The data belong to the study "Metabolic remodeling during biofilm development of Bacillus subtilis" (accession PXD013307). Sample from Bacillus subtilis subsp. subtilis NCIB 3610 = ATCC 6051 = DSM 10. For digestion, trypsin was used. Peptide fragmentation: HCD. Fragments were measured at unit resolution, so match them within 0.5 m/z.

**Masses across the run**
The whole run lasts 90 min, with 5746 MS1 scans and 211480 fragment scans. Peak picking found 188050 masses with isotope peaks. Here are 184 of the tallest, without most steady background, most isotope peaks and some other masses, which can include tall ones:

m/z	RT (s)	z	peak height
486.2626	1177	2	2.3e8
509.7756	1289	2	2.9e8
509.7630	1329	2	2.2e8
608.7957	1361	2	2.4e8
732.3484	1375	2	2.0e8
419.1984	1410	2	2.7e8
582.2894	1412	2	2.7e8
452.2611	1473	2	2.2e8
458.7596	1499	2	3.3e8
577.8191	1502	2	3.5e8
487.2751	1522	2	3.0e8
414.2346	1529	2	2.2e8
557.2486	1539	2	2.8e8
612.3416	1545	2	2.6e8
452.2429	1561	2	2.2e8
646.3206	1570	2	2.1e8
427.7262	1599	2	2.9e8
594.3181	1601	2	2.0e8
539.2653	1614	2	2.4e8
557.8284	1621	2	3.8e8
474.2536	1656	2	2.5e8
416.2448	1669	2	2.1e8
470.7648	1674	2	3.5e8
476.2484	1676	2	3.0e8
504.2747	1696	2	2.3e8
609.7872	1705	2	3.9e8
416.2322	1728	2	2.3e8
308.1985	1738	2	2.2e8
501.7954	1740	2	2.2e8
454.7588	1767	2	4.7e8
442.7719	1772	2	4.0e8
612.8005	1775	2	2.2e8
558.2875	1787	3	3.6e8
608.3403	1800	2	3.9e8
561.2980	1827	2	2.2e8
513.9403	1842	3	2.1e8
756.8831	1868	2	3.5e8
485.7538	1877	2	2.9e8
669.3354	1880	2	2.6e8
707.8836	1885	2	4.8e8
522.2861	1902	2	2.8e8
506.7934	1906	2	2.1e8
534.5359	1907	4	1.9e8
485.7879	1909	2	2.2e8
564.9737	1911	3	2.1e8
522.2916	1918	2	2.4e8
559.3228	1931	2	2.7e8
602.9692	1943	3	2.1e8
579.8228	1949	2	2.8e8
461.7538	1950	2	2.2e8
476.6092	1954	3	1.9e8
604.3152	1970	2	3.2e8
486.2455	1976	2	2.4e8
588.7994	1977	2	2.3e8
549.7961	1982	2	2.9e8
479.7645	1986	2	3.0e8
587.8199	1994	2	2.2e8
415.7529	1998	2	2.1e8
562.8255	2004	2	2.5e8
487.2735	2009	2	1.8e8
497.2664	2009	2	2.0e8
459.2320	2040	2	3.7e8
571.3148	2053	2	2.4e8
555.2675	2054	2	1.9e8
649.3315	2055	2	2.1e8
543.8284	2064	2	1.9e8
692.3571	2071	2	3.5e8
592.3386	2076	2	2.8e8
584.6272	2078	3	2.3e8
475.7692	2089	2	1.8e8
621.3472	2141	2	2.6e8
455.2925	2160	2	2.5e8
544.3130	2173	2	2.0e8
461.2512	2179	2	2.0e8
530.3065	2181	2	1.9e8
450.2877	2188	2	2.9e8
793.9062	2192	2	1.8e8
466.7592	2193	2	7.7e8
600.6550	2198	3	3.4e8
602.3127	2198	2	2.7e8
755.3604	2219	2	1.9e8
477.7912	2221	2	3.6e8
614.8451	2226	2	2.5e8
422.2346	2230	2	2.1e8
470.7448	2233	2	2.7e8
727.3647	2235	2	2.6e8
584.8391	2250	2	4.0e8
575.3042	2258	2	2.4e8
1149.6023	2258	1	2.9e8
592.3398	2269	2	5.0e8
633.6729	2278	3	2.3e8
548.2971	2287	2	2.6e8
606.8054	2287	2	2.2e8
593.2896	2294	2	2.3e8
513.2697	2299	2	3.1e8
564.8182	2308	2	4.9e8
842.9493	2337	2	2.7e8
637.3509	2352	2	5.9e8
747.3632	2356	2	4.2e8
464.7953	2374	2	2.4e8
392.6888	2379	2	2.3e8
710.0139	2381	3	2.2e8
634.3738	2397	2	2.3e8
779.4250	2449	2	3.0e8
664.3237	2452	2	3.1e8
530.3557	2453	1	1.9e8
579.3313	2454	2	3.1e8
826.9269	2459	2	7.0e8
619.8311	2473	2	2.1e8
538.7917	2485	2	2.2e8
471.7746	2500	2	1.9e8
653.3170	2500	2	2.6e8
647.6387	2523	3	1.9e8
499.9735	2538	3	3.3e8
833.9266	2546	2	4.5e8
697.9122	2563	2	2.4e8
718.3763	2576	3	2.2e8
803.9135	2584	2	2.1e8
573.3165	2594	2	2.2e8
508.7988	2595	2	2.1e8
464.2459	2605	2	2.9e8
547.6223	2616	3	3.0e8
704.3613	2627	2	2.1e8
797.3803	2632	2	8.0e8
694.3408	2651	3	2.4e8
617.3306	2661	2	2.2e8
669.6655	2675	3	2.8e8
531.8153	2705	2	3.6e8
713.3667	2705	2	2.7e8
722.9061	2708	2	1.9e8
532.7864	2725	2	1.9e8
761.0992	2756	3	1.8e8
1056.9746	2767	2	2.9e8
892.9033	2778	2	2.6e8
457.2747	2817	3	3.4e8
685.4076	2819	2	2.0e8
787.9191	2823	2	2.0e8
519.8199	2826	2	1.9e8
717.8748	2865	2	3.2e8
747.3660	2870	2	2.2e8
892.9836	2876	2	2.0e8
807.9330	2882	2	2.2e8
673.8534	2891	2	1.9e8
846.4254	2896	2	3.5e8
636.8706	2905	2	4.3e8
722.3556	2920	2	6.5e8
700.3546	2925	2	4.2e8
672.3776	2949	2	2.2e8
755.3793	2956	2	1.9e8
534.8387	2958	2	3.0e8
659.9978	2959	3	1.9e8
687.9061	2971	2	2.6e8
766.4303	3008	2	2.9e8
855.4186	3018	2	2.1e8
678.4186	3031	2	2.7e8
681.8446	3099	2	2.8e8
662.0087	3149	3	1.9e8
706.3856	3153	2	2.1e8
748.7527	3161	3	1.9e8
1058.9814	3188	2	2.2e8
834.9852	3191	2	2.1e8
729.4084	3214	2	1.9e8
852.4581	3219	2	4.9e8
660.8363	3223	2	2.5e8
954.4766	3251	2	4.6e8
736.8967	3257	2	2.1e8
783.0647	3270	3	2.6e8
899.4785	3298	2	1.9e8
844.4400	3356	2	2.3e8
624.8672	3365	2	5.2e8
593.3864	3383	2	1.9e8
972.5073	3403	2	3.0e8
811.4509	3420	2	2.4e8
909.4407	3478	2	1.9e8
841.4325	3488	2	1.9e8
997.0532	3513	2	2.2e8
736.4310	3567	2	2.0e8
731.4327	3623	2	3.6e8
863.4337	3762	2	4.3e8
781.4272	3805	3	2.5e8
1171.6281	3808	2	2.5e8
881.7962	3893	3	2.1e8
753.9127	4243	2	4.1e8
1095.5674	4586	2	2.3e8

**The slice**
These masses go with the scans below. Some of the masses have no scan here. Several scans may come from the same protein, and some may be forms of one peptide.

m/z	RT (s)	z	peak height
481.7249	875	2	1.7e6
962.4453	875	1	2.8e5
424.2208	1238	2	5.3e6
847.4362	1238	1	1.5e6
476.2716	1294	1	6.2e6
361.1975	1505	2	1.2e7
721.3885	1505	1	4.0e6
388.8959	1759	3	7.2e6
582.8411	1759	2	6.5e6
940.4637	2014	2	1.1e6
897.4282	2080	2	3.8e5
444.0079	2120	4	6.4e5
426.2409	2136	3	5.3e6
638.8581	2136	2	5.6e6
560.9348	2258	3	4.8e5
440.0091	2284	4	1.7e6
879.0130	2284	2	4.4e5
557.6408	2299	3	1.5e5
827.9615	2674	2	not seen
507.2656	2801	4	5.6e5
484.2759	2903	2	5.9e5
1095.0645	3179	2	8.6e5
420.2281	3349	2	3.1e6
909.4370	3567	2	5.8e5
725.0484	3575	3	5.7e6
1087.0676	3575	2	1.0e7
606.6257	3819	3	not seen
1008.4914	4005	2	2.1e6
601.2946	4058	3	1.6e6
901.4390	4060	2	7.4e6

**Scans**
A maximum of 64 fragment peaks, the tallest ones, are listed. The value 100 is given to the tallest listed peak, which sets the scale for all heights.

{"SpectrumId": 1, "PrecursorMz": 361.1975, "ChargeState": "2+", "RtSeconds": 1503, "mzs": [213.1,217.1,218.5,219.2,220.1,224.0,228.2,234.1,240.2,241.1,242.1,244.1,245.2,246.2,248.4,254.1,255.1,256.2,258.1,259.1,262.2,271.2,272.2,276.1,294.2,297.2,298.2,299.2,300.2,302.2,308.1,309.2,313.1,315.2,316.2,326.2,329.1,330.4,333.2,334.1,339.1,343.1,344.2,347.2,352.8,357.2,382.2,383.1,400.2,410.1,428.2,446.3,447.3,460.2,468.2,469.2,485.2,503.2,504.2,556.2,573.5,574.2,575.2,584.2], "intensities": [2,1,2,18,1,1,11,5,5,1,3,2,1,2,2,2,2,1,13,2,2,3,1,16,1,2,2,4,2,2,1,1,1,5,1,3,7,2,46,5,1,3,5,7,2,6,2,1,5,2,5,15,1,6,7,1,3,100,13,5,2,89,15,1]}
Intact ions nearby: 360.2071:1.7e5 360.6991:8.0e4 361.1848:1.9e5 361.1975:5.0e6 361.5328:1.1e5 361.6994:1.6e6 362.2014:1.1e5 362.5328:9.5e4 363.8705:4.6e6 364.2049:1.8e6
Ions assigned:
- y5, 503.2
- y6, 574.2
- y3, 333.2
- b2, 219.2
- b3 or y2, 276.1
- y4 or b5, 446.3
- y5 M+1, 504.2
- b3-H2O or y2-H2O, 258.1
- y3-H2O, 315.2
- y6-H2O, 556.2
- y5-H2O, 485.2
Match: FAGLGEK
Confidence in the match: confident
Alternative assignments: -

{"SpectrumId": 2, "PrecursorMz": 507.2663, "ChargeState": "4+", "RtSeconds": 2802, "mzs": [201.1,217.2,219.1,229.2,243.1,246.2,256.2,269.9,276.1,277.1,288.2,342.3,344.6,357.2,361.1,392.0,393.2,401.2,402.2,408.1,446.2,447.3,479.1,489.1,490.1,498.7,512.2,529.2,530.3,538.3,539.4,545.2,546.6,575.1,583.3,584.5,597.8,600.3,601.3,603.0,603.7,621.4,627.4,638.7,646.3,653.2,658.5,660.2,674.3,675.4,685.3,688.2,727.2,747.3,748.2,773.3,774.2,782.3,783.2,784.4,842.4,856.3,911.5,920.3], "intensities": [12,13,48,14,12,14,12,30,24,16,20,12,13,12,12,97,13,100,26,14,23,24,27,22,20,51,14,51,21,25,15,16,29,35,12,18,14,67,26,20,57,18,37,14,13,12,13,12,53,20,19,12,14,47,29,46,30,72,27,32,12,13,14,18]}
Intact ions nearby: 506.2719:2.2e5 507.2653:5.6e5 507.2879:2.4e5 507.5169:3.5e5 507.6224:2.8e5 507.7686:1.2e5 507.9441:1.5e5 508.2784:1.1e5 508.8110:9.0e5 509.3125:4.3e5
Ions assigned:
- y3, 401.2
- y6, 782.3
- b2, 219.1
- b16³⁺ or b6, 575.1
- y6 M+1, 783.2
- y3 M+1, 402.2
- y4, 538.3
- b3, 276.1
- b5, 446.2
- y5, 685.3
- y7, 911.5
- b2-H2O or y3²⁺, 201.1
Match: FAGLGEKLDALEPFHPER
Confidence in the match: confident
Alternative assignments: -

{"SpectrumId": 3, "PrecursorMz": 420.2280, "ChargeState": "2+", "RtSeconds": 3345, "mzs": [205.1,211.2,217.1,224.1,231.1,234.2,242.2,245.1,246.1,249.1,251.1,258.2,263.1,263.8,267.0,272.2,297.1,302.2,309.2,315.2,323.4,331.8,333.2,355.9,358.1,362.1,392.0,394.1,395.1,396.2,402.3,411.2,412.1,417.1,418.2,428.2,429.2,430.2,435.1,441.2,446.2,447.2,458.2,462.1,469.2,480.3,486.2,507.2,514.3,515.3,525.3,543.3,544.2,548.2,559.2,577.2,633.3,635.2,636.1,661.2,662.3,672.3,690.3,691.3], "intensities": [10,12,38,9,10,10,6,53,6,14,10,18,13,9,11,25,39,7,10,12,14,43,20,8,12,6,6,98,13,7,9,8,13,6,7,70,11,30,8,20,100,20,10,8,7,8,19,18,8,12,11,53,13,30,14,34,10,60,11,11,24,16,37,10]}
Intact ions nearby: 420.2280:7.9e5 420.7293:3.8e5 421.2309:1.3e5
Ions assigned:
- b4, 446.2
- y3, 394.1
- b4-H2O, 428.2
- y5, 635.2
- b5, 543.3
- y2, 297.1
- b6, 690.3
- b4 M+1, 447.2
- b3, 333.2
- y4, 507.2
- b6-H2O, 672.3
- y3 M+1, 395.1
- b5 M+1, 544.2
- y5 M+1, 636.1
- b2, 205.1
- b6 M+1, 691.3
- prec-H2O²⁺, 411.2
- a4, 418.2
Match: GFKLPFM
Confidence in the match: confident
Alternative assignments: -

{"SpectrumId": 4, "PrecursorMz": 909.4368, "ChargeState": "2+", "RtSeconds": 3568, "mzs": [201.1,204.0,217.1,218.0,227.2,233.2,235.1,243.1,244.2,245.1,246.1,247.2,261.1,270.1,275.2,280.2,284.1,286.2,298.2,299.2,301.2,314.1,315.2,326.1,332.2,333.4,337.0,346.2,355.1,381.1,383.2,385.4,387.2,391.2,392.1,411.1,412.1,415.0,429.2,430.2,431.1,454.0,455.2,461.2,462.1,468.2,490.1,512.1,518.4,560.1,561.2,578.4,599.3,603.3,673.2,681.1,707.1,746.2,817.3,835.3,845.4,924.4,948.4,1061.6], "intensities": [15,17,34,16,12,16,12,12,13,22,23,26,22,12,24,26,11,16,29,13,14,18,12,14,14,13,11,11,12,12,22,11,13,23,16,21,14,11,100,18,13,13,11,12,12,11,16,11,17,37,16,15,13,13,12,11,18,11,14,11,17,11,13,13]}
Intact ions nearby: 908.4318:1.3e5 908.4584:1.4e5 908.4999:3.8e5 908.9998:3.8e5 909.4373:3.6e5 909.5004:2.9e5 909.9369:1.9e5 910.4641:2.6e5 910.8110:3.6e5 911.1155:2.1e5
Ions assigned:
- y5, 429.2
- y6, 560.1
- y3 or a3, 275.2
- b2, 246.1
- b4-NH3, 383.2
- y5-H2O, 411.1
- y5 M+1, 430.2
- y4-H2O, 314.1
- y7, 707.1
- y2, 204.0
- y6 M+1, 561.2
- y4, 332.2
- y10, 1061.6
- y9, 948.4
- y8, 835.3
Match: NMGPLDELLQM[Oxidation]MPGAGK
Confidence in the match: fairly confident
Alternative assignments: NMGPLDELLQMM[Oxidation]PGAGK [doubtful]

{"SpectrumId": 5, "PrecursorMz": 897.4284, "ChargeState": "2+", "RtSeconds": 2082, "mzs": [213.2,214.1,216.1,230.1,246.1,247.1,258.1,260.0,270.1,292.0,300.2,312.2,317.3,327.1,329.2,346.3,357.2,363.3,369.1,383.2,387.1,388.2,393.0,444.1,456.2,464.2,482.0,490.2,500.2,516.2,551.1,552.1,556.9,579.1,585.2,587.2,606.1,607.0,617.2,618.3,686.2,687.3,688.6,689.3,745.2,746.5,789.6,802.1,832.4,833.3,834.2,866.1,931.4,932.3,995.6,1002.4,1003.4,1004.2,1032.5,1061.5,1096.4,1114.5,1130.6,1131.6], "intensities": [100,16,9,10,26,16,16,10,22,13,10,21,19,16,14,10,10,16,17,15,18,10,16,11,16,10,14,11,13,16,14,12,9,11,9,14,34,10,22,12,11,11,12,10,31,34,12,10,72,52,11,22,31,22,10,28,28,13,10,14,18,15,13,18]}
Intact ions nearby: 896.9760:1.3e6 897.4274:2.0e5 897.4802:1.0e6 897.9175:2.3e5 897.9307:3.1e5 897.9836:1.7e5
Ions assigned:
- y6, 606.1
- y8, 866.1
- y10, 1096.4
- y3, 363.3
- b3, 327.1
- b4, 456.2
- y6 M+1, 607.0
- b5, 585.2
Match: VVQEELTELM[Oxidation]GGEESK
Confidence in the match: fairly confident
Alternative assignments: -

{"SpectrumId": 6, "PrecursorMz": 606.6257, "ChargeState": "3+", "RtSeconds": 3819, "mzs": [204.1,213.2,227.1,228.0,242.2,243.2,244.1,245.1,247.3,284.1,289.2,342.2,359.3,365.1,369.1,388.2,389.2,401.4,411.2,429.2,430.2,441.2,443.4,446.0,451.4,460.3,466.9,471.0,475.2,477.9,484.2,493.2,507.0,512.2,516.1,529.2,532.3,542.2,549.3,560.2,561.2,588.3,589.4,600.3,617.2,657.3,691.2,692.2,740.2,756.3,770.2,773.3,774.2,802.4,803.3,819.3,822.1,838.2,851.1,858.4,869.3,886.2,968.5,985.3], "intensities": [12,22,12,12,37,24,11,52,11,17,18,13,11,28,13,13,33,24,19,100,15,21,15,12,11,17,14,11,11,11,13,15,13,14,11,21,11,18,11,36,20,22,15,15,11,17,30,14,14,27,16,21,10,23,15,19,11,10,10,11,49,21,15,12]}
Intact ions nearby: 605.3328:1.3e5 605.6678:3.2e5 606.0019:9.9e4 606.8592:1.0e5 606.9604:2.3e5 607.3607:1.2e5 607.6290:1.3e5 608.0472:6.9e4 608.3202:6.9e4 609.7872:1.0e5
Same neutral mass as scan 4, at another charge, but 4 min later. A modification may sit on another residue here, which would move the fragments between the two sites. Recurring here: scan 4's y2, y5 and y6.
Ions assigned:
- y5, 429.2
- y6, 560.2
- y7, 691.2
- b7-NH3, 756.3
- b7, 773.3
- b5, 529.2
- y8, 819.3
- y6-H2O, 542.2
- y5 M+1, 430.2
- y9²⁺, 466.9
- y7 M+1, 692.2
- y2, 204.1
- b7 M+1, 774.2
Match: NM[Oxidation]GPLDELLQMMPGAGK
Confidence in the match: confident
Alternative assignments: -

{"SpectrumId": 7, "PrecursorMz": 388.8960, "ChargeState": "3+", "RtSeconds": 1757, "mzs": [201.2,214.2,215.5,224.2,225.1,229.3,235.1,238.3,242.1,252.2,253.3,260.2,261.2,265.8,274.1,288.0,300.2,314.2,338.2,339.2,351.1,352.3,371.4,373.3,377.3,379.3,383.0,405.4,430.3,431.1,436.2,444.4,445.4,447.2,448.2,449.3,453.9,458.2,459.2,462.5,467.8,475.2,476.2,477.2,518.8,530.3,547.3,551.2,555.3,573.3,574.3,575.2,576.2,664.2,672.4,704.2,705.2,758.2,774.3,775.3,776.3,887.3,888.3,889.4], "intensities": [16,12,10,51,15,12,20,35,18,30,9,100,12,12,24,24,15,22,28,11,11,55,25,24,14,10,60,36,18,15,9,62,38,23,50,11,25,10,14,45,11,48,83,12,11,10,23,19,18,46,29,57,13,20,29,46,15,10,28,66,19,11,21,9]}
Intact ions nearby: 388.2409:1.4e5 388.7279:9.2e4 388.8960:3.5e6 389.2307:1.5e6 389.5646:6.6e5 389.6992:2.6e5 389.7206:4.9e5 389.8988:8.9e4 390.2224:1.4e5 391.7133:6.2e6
Ions assigned:
- y2, 260.2
- b4-NH3, 476.2
- y4, 444.4
- prec-H2O³⁺, 383.0
- b6-H2O²⁺, 352.3
- b4-H2O, 475.2
- y5, 573.3
- y8²⁺, 462.5
- y7²⁺, 405.4
- y6, 672.4
- b3-H2O, 338.2
- y3, 373.3
- b2, 242.1
- b4-NH3 M+1, 477.2
- a2, 214.2
- y9²⁺, 518.8
Match: QLNHVEAIIK
Confidence in the match: confident
Alternative assignments: -

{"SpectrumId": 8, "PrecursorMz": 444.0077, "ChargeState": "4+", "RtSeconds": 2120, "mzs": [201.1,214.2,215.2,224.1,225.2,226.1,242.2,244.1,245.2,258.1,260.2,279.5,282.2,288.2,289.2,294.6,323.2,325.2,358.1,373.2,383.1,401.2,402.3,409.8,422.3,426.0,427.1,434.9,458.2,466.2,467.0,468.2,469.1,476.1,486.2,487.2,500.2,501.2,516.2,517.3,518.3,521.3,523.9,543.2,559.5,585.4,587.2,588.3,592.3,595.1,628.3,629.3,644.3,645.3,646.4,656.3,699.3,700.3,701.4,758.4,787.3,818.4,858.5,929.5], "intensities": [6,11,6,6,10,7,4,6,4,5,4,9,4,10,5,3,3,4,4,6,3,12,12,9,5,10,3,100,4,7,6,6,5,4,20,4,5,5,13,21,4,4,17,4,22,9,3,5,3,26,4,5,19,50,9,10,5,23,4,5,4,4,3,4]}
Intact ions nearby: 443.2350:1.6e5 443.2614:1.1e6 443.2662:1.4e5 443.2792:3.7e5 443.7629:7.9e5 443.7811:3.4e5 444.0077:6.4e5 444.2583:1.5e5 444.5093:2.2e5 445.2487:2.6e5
Ions assigned:
- y11²⁺, 595.1
- y10²⁺, 559.5
- b4, 486.2
- y12²⁺, 644.3
- y9²⁺, 523.9
- y4, 402.3
- b6, 656.3
- y7²⁺, 409.8
- b5, 585.4
- b3, 373.2
- b4 M+1, 487.2
- y2-H2O, 242.2
- y2, 260.2
Match: KPM[Oxidation]LVAADIYRPAAIK
Confidence in the match: confident
Alternative assignments: -

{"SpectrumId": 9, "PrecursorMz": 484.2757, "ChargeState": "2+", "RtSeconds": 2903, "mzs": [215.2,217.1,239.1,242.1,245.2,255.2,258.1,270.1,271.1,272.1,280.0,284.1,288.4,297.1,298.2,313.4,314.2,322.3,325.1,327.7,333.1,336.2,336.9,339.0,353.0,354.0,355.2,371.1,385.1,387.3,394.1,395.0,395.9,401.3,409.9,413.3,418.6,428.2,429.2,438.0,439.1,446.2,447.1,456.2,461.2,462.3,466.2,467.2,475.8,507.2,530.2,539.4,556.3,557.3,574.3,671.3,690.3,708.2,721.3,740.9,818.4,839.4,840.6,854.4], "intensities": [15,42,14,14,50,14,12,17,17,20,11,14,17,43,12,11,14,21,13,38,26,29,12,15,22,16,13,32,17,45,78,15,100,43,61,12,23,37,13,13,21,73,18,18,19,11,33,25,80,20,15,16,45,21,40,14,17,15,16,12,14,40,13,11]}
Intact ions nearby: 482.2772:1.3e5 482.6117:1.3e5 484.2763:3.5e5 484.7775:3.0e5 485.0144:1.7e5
Compared with scan 3, the neutral mass is about 128.10 Da heavier. Recurring here: that scan's y2, y3 and y4. Moved by the same mass: scan 3's b2 to 333.1 (b3 here), b3 to 461.2 (b4 here), b4 to 574.3 (b5 here), b5 to 671.3 (b6 here), b6 to 818.4 (b7 here).
Ions assigned:
- y3, 394.1
- b5-H2O, 556.3
- y2, 297.1
- b5, 574.3
- y7, 839.4
- b3, 333.1
- y4, 507.2
- b4, 461.2
- y3 M+1, 395.0
- b6, 671.3
- b7, 818.4
- y7 M+1, 840.6
Match: KGFKLPFM
Confidence in the match: confident
Alternative assignments: -

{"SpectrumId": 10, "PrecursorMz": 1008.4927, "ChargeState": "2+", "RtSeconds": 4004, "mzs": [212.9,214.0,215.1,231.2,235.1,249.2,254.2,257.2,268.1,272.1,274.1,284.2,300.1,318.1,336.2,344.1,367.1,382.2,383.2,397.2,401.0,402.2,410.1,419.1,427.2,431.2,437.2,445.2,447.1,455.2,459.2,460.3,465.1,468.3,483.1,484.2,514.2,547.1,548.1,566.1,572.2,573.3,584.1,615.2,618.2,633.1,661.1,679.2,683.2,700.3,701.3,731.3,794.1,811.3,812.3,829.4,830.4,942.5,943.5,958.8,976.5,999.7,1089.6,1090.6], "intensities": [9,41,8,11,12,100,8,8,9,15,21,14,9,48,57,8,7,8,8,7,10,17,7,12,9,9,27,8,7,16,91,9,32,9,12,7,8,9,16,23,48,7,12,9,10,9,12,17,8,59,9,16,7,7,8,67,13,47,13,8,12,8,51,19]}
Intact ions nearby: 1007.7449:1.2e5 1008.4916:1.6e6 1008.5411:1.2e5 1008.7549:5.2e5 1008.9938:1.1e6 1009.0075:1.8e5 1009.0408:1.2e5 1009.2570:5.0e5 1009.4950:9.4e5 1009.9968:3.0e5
Ions assigned:
- b2, 249.2
- y4, 459.2
- y7, 829.4
- y6, 700.3
- b3, 336.2
- y9, 1089.6
- b3-H2O, 318.1
- y5, 572.2
- y8, 942.5
- b4-H2O, 465.1
- b5-H2O, 566.1
- y2, 274.1
- y9 M+1, 1090.6
- b6-H2O, 679.2
- y3, 402.2
- a4, 455.2
- y7 M+1, 830.4
- y8 M+1, 943.5
- b4, 483.1
- b5, 584.1
- y6 M+1, 701.3
- y4 M+1, 460.3
- y2-NH3, 257.2
- y5 M+1, 573.3
- y7-H2O, 811.3
Match: TM[Oxidation]SFTLDDFLEQLGQVR
Confidence in the match: confident
Alternative assignments: -

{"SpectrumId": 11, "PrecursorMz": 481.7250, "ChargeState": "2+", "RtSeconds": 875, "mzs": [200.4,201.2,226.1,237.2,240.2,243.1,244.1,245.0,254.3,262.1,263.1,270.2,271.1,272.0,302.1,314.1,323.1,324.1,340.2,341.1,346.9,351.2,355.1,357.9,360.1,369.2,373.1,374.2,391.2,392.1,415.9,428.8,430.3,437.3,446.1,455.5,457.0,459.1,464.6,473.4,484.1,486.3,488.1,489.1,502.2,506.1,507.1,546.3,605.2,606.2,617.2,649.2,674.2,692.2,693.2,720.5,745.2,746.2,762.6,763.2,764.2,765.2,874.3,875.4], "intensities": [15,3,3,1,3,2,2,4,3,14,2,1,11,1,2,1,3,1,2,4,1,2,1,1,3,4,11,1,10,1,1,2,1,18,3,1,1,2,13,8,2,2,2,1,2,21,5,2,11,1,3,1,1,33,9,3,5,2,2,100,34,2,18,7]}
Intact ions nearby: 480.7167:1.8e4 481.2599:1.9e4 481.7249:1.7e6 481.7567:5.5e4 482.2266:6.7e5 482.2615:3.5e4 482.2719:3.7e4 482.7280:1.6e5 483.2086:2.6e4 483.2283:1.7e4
Ions assigned:
- y7, 763.2
- y7 M+1, 764.2
- y6, 692.2
- y4, 506.1
- y8-NH3, 874.3
- y8-H2O²⁺, 437.3
- y2, 262.1
- y3-H2O or y7-H2O²⁺, 373.1
- b3, 271.1
- y5, 605.2
- y3, 391.2
- y6 M+1, 693.2
- y8-NH3 M+1, 875.4
- y7-H2O, 745.2
- y4 M+1, 507.1
- b4-NH3, 341.1
- y8²⁺, 446.1
- a3, 243.1
- y3 M+1, 392.1
- y5 M+1, 606.2
Match: AQASVDEDK
Confidence in the match: confident
Alternative assignments: -

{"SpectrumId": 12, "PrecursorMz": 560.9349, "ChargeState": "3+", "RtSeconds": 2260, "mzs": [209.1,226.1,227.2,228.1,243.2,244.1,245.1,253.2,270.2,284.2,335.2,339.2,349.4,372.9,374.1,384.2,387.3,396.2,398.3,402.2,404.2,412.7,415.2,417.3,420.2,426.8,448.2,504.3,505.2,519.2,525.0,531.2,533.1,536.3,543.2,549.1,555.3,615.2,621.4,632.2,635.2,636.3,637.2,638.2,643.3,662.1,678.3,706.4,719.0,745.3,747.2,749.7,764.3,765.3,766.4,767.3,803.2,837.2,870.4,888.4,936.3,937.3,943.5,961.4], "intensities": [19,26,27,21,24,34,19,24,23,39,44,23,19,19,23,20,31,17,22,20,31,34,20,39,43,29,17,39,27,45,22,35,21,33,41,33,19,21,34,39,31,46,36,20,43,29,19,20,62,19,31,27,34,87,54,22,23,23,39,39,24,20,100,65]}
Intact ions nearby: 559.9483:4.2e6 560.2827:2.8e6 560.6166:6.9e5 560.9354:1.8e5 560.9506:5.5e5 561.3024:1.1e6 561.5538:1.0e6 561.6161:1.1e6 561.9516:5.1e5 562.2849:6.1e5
Ions assigned:
- y5, 519.2
- y11²⁺, 643.3
- y9²⁺, 504.3
- y6, 632.2
- y4, 404.2
- b7, 936.3
- b6, 837.2
- prec-H2O³⁺, 555.3
- b3, 396.2
Match: EEHYDYVILDTAGR
Confidence in the match: fairly confident
Alternative assignments: -

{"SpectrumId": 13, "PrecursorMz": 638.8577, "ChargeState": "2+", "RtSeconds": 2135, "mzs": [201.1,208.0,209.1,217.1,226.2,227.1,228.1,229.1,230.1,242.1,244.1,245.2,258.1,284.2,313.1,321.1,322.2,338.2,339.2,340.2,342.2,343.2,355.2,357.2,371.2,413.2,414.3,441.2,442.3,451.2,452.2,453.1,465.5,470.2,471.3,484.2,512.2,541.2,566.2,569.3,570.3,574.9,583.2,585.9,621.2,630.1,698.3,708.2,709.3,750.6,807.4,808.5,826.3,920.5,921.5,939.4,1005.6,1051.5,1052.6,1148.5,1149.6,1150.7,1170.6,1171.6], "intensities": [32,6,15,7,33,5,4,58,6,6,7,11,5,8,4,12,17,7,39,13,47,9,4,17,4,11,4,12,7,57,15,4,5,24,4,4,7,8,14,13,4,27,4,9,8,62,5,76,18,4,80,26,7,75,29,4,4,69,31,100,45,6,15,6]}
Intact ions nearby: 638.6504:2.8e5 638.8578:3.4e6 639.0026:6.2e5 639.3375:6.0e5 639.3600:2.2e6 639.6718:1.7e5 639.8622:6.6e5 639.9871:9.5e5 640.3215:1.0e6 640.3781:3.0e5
Ions assigned:
- y10, 1148.5
- y7, 807.4
- y6, 708.2
- y8, 920.5
- y9, 1051.5
- prec-H2O²⁺, 630.1
- y3, 451.2
- y10 M+1, 1149.6
- b3-H2O, 339.2
- b2, 226.2
- y9 M+1, 1052.6
- y10²⁺, 574.9
- y7 M+1, 808.5
- b4, 470.2
- y6 M+1, 709.3
- b3, 357.2
- b2-NH3, 209.1
- y4, 566.2
- b5, 569.3
- y2-NH3, 321.1
- y2, 338.2
- b8, 826.3
- b2-H2O, 208.0
- b4 M+1, 471.3
- b5 M+1, 570.3
- b9, 939.4
Match: KPMLVAADIYR
Confidence in the match: confident
Alternative assignments: -

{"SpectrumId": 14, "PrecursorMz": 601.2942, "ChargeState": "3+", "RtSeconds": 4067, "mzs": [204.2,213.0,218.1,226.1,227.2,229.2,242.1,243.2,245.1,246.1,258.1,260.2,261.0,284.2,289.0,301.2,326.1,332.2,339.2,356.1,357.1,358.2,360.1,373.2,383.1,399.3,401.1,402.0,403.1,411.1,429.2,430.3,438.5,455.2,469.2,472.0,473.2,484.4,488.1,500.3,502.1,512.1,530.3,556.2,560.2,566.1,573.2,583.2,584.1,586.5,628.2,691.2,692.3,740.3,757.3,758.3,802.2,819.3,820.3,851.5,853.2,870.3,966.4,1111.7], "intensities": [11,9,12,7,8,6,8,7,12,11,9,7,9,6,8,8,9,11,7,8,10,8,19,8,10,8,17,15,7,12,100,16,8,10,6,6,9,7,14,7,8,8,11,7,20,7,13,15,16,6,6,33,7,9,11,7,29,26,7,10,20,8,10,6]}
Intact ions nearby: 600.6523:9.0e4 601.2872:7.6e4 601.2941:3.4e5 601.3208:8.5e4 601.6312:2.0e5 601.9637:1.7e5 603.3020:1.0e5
Relative to scan 6, the neutral mass is about 15.99 Da lighter. Recurring here: that scan's y2, y5, y6, y7 and y8. Moved by the same mass: scan 6's b7 to 757.3.
Ions assigned:
- y5, 429.2
- y7, 691.2
- y8, 819.3
- y6, 560.2
- y5 M+1, 430.3
- a2, 218.1
- b7, 757.3
- y4, 332.2
- y2, 204.2
- b4-NH3, 383.1
- b9-NH3, 966.4
- b7-NH3, 740.3
- y3-NH3, 258.1
- b8, 870.3
- y7 M+1, 692.3
- b10²⁺, 556.2
- y8 M+1, 820.3
- b6, 628.2
Match: NMGPLDELLQMMPGAGK
Confidence in the match: confident
Alternative assignments: -

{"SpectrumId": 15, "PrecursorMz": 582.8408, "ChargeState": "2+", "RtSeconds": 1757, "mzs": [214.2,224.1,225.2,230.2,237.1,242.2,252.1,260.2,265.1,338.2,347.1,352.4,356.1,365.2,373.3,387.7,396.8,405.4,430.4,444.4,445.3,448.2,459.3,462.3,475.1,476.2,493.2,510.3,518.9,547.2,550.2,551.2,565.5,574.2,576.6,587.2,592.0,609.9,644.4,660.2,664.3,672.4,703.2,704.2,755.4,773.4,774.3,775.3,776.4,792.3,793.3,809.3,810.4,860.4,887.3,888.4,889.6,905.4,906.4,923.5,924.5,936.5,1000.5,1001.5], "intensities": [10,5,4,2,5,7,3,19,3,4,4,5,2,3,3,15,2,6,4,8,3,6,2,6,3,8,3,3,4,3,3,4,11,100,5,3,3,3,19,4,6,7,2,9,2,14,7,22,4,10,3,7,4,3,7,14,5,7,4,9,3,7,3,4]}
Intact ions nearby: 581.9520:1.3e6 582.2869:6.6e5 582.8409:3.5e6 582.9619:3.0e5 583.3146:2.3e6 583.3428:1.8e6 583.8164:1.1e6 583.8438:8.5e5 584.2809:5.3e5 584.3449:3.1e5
The same neutral mass as scan 7, at another charge and at about the same time. The peaks in common include scan 7's y2, y3, y4 and y6.
Ions assigned:
- b7-NH3, 775.3
- y2, 260.2
- b8-NH3, 888.4
- a2, 214.2
- b7, 792.3
- b6-NH3, 704.2
- y8, 923.5
- y4, 444.4
- b4-NH3, 476.2
- y6, 672.4
- y7, 809.3
- b2-H2O, 224.1
- b8-NH3 M+1, 889.6
- b7-NH3 M+1, 776.4
- y7 M+1, 810.4
- b3-H2O, 338.2
- b9-NH3, 1001.5
- y8 M+1, 924.5
- y4 M+1, 445.3
- b7 M+1, 793.3
- b9-H2O, 1000.5
- b4-H2O, 475.1
- y3, 373.3
- b4, 493.2
- b6-H2O, 703.2
Match: QLNHVEAIIK
Confidence in the match: confident
Alternative assignments: -

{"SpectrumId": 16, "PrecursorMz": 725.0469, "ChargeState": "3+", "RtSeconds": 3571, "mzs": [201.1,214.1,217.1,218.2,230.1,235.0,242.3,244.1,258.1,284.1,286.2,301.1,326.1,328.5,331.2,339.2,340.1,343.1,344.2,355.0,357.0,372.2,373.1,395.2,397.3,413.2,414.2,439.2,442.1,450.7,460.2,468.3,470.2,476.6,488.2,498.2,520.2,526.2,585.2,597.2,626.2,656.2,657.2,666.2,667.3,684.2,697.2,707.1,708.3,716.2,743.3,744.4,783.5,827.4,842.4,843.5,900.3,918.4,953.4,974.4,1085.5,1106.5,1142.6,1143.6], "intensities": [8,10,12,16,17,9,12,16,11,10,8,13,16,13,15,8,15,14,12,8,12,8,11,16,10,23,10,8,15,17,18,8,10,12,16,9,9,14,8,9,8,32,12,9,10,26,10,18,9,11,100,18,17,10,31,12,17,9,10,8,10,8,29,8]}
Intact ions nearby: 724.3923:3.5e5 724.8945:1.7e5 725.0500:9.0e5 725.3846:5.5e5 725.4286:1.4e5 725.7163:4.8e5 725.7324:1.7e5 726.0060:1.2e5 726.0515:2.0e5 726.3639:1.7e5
Ions assigned:
- y7, 743.3
- y6, 656.2
- y8, 842.4
- y11, 1142.6
- b6, 684.2
- y7 M+1, 744.4
- y4, 460.2
- b8-H2O, 900.3
- b4, 488.2
- y2, 218.2
- b3-NH3, 340.1
- y3, 331.2
- y6 M+1, 657.2
- b3, 357.0
- a2, 214.1
- y9-NH3, 953.4
- y10, 1085.5
- b12²⁺ or b6-H2O, 666.2
- b8, 918.4
- y2-NH3, 201.1
- b5, 585.2
- y11 M+1, 1143.6
- b3-H2O, 339.2
- y7²⁺, 372.2
Match: QLDMPVFSLGDQVSPVEIAK
Confidence in the match: confident
Alternative assignments: -

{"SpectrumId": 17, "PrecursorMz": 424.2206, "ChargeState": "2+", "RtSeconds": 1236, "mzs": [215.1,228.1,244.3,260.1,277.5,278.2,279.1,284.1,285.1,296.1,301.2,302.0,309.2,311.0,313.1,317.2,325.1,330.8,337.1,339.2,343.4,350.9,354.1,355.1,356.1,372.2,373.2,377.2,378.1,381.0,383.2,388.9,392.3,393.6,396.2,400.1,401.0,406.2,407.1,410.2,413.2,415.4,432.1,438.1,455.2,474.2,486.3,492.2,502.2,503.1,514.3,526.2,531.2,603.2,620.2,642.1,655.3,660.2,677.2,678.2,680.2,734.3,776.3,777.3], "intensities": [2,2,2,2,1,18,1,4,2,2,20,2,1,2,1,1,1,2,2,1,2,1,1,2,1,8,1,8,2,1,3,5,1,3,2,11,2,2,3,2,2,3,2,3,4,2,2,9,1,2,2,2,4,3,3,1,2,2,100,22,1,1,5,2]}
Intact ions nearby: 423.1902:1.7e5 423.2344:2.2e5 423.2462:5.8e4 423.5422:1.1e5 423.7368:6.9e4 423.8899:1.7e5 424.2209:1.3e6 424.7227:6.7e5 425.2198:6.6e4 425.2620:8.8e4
Ions assigned:
- y6, 677.2
- y6 M+1, 678.2
- y2, 278.2
- y4, 492.2
- y3, 377.2
- y7, 776.3
- y5, 620.2
- y5-NH3, 603.2
- y2-H2O, 260.1
- y3 M+1, 378.1
- y6-NH3, 660.2
- y7 M+1, 777.3
Match: AVGQDVMK
Confidence in the match: confident
Alternative assignments: -

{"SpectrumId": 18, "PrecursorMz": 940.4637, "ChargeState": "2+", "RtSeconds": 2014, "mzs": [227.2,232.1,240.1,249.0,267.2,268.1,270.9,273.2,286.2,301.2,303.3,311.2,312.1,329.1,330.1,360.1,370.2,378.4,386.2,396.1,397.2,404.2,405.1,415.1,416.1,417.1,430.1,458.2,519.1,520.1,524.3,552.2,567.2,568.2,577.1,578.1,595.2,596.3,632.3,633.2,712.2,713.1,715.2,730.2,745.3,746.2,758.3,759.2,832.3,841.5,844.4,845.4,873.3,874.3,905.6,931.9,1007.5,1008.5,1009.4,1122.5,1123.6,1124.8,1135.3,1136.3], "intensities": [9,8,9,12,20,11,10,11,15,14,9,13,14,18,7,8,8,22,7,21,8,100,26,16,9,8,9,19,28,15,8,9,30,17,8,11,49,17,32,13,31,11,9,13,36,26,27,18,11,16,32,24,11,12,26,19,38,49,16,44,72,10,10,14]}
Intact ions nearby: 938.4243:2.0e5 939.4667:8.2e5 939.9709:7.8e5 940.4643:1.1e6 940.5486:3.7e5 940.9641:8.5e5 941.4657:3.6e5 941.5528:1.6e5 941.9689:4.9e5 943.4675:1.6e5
Against scan 12, the neutral mass is about 199.13 Da heavier. Recurring here: that scan's y4, y5 and y6. Moved by the same mass: that scan's b3 to 595.2 (b5 here), b7 to 1135.3 (b9 here).
Ions assigned:
- y4, 404.2
- b5, 595.2
- y10, 1122.5
- y9, 1007.5
- y7, 745.3
- y6, 632.3
- y8, 844.4
- y12²⁺, 712.2
- a5, 567.2
- y5, 519.1
- b6, 758.3
- y4 M+1, 405.1
- b4, 458.2
- b3, 329.1
- b5 M+1, 596.3
- a3, 301.2
- b3-NH3, 312.1
- b3-H2O, 311.2
- y6 M+1, 633.2
- b7, 873.3
- b9, 1135.3
- a4, 430.1
- y2, 232.1
- b5-H2O, 577.1
- y4-H2O, 386.2
Match: AKEEHYDYVILDTAGR
Confidence in the match: confident
Alternative assignments: -

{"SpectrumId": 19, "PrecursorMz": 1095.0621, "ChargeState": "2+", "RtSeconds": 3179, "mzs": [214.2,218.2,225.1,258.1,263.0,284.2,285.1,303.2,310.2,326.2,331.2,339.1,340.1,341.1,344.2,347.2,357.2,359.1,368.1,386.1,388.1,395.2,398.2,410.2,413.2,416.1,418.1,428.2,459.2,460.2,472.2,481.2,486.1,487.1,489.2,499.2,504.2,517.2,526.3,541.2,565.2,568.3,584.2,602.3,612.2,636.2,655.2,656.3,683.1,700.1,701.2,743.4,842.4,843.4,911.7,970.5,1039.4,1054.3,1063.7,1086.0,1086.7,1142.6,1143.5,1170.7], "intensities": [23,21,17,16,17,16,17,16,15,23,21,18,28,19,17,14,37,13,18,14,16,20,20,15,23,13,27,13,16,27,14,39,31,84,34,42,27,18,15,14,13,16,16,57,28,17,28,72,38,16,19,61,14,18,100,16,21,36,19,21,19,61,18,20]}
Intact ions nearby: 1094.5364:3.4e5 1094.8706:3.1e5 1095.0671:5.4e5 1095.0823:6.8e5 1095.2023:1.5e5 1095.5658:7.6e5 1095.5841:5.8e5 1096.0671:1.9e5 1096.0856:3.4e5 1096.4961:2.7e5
Compared with scan 16, this peptide measures about 15.99 Da heavier. The peaks in common include that scan's b3, y2, y3, y4, y6, y7, y8 and y11. Shifted by that mass: scan 16's b4 to 504.2.
Ions assigned:
- b4-NH3, 487.1
- y6, 656.3
- y7, 743.4
- y11, 1142.6
- b3, 357.2
- b4-H2O, 486.1
- b3-NH3, 340.1
- y4, 460.2
- b4, 504.2
- a2, 214.2
- y3, 331.2
- prec-H2O²⁺, 1086.0
- y2, 218.2
- b3-H2O, 339.1
- y11 M+1, 1143.5
- b2-NH3, 225.1
- y9, 970.5
- b5-NH3, 584.2
- y8, 842.4
Match: QLDM[Oxidation]PVFSLGDQVSPVEIAK
Confidence in the match: confident
Alternative assignments: -

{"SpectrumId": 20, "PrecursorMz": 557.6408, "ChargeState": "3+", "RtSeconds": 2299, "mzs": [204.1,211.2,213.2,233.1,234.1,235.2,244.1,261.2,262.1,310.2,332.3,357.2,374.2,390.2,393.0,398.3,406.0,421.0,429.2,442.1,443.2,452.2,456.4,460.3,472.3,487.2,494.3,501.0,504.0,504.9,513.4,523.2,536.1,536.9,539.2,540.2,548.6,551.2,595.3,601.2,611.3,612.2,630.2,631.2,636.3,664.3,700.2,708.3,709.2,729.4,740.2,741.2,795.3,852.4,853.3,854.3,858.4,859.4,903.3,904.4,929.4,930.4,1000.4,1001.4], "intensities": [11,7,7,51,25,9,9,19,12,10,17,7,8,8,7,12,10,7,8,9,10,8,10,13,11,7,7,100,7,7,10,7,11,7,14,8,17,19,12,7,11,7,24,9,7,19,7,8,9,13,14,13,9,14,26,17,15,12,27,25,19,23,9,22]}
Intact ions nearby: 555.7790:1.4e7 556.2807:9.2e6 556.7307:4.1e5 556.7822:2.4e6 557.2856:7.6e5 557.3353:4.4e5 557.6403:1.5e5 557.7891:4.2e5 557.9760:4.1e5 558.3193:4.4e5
Ions assigned:
- y7, 630.2
- b6, 664.3
- b5, 551.2
- y4, 332.3
- y8, 729.4
- y5, 460.3
- b7²⁺, 398.3
- y2, 204.1
- y5-NH3, 443.2
- b7, 795.3
- y14²⁺, 709.2
- y7 M+1, 631.2
- y5-H2O, 442.1
- b4, 452.2
Match: RPPTVIMM[Oxidation]VGLQGAGK
Confidence in the match: fairly confident
Alternative assignments: RPPTVIM[Oxidation]MVGLQGAGK [doubtful]

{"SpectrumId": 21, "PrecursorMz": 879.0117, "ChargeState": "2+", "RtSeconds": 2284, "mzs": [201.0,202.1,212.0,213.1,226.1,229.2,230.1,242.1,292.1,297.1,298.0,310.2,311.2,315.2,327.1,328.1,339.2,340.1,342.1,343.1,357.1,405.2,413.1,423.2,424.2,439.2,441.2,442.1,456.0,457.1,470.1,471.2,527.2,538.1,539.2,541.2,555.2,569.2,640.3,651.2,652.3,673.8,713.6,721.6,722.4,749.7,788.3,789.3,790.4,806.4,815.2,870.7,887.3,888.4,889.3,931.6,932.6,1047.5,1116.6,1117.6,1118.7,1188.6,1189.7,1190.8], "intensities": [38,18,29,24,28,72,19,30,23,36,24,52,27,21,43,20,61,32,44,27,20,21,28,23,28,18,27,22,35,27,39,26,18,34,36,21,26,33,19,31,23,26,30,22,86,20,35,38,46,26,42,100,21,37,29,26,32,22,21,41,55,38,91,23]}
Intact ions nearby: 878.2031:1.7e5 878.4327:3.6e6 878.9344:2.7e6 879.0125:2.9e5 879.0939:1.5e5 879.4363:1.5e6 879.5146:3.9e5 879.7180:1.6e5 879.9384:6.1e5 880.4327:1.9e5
Against scan 8, the neutral mass is about 15.99 Da lighter. Moved by the same mass: that scan's b3 to 357.1, b4 to 470.1, b5 to 569.2, b6 to 640.3.
Ions assigned:
- b3-H2O, 339.2
- y15²⁺, 815.2
- y10, 1117.6
- b4, 470.1
- y11, 1188.6
- b5, 569.2
- y2-H2O, 242.1
- b2, 226.1
- y8, 931.6
- a5, 541.2
- b3, 357.1
- b6, 640.3
Match: KPMLVAADIYRPAAIK
Confidence in the match: confident
Alternative assignments: -

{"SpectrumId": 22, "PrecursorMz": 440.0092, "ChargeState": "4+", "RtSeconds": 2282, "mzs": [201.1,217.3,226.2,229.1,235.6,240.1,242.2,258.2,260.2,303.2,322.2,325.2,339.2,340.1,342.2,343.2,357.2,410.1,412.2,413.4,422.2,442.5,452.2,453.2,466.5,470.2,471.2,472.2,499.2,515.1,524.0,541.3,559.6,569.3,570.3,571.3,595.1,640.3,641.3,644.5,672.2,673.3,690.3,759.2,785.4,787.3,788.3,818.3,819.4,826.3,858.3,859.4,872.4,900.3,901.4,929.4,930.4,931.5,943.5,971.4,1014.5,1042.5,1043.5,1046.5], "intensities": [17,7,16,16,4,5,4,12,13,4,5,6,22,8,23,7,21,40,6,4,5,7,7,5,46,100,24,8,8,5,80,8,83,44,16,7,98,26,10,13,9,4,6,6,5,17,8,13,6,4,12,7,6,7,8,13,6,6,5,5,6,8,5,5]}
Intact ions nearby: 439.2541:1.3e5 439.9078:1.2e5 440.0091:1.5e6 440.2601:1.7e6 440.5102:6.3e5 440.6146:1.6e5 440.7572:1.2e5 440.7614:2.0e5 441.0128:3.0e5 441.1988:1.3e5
Same neutral mass as scan 21, at another charge and at about the same time. Recurring here: that scan's b2, b3, b5, b6 and y8.
Ions assigned:
- b4 or b9²⁺, 470.2
- y11²⁺, 595.1
- y10²⁺, 559.6
- y9²⁺, 524.0
- y8²⁺, 466.5
- b5, 569.3
- y7²⁺, 410.1
- b6, 640.3
- b3-H2O, 339.2
- b3, 357.2
- b2, 226.2
- b5 M+1, 570.3
- y7, 818.3
- y2, 260.2
- y12²⁺, 644.5
- b6 M+1, 641.3
- y5, 499.2
- b4-H2O, 452.2
- y7 M+1, 819.4
- y8, 931.5
- y9, 1046.5
- b8, 826.3
- b4²⁺, 235.6
- y2-H2O, 242.2
Match: KPMLVAADIYRPAAIK
Confidence in the match: confident
Alternative assignments: -

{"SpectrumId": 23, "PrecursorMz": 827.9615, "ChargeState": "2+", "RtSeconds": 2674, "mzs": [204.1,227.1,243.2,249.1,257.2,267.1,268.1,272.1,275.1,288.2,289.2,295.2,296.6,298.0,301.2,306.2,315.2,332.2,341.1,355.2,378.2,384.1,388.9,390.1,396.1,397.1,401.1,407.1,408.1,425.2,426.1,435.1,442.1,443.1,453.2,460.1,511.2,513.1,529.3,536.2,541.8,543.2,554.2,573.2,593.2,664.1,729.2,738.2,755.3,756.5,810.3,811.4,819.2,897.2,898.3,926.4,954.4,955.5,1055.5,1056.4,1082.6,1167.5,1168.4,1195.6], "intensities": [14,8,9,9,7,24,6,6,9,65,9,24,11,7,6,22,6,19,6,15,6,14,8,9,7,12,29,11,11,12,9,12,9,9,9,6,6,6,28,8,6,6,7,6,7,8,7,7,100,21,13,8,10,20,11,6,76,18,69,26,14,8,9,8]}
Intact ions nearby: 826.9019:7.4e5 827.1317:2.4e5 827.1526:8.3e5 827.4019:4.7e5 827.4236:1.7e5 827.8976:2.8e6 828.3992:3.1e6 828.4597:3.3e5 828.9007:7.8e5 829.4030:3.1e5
Against scan 20, this peptide measures about 15.99 Da lighter. Shared peaks include that scan's y2, y4 and y5.
Ions assigned:
- b15²⁺, 755.3
- y4, 332.2
- b10, 1082.6
- y2, 204.1
- b4-NH3, 435.1
- prec-H2O²⁺, 819.2
- y3, 275.1
- b11, 1195.6
- y3-H2O, 257.2
- b8, 926.4
- y6, 573.2
- y4-NH3, 315.2
- y5, 460.1
Match: RPPTVIMMVGLQGAGK
Confidence in the match: confident
Alternative assignments: -

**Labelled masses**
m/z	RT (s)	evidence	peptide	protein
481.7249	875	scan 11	AQASVDEDK	ffh
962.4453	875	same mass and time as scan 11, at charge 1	AQASVDEDK	ffh
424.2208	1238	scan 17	AVGQDVMK	ffh
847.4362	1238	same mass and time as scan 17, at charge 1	AVGQDVMK	ffh
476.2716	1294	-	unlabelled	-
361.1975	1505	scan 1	FAGLGEK	ffh
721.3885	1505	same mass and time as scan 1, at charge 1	FAGLGEK	ffh
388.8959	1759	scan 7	QLNHVEAIIK	ffh
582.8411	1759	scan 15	QLNHVEAIIK	ffh
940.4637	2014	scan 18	AKEEHYDYVILDTAGR	ffh
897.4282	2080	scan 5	VVQEELTELM[Oxidation]GGEESK	ffh
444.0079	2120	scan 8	KPM[Oxidation]LVAADIYRPAAIK	ffh
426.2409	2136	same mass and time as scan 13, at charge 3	KPMLVAADIYR	ffh
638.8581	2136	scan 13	KPMLVAADIYR	ffh
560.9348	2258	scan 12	EEHYDYVILDTAGR	ffh
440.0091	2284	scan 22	KPMLVAADIYRPAAIK	ffh
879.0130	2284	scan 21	KPMLVAADIYRPAAIK	ffh
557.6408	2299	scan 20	RPPTVIMM[Oxidation]VGLQGAGK (site uncertain)	ffh
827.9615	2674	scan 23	RPPTVIMMVGLQGAGK	ffh
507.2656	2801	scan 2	FAGLGEKLDALEPFHPER	ffh
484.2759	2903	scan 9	KGFKLPFM	ffh
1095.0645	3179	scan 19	QLDM[Oxidation]PVFSLGDQVSPVEIAK	ffh
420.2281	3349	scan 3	GFKLPFM	ffh
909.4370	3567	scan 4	NMGPLDELLQM[Oxidation]MPGAGK (site uncertain)	ffh
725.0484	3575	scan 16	QLDMPVFSLGDQVSPVEIAK	ffh
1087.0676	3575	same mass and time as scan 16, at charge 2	QLDMPVFSLGDQVSPVEIAK	ffh
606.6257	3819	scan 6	NM[Oxidation]GPLDELLQMMPGAGK	ffh
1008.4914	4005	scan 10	TM[Oxidation]SFTLDDFLEQLGQVR	ffh
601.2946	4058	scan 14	NMGPLDELLQMMPGAGK	ffh
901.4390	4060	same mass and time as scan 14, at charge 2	NMGPLDELLQMMPGAGK	ffh

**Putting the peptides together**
- Scans 1, 2, 3, 4, 5, 6, 7, 8, 9, 10, 11, 12, 13, 14, 15, 16, 17, 18, 19, 20, 21, 22 and 23: 16 peptides of Signal recognition particle protein (ffh, P37105). These scans cover residues 60-67, 78-93, 99-114, 132-147, 155-174, 180-195, 273-290, 308-316, 326-359, 372-381 and 439-446 of its 446 residues.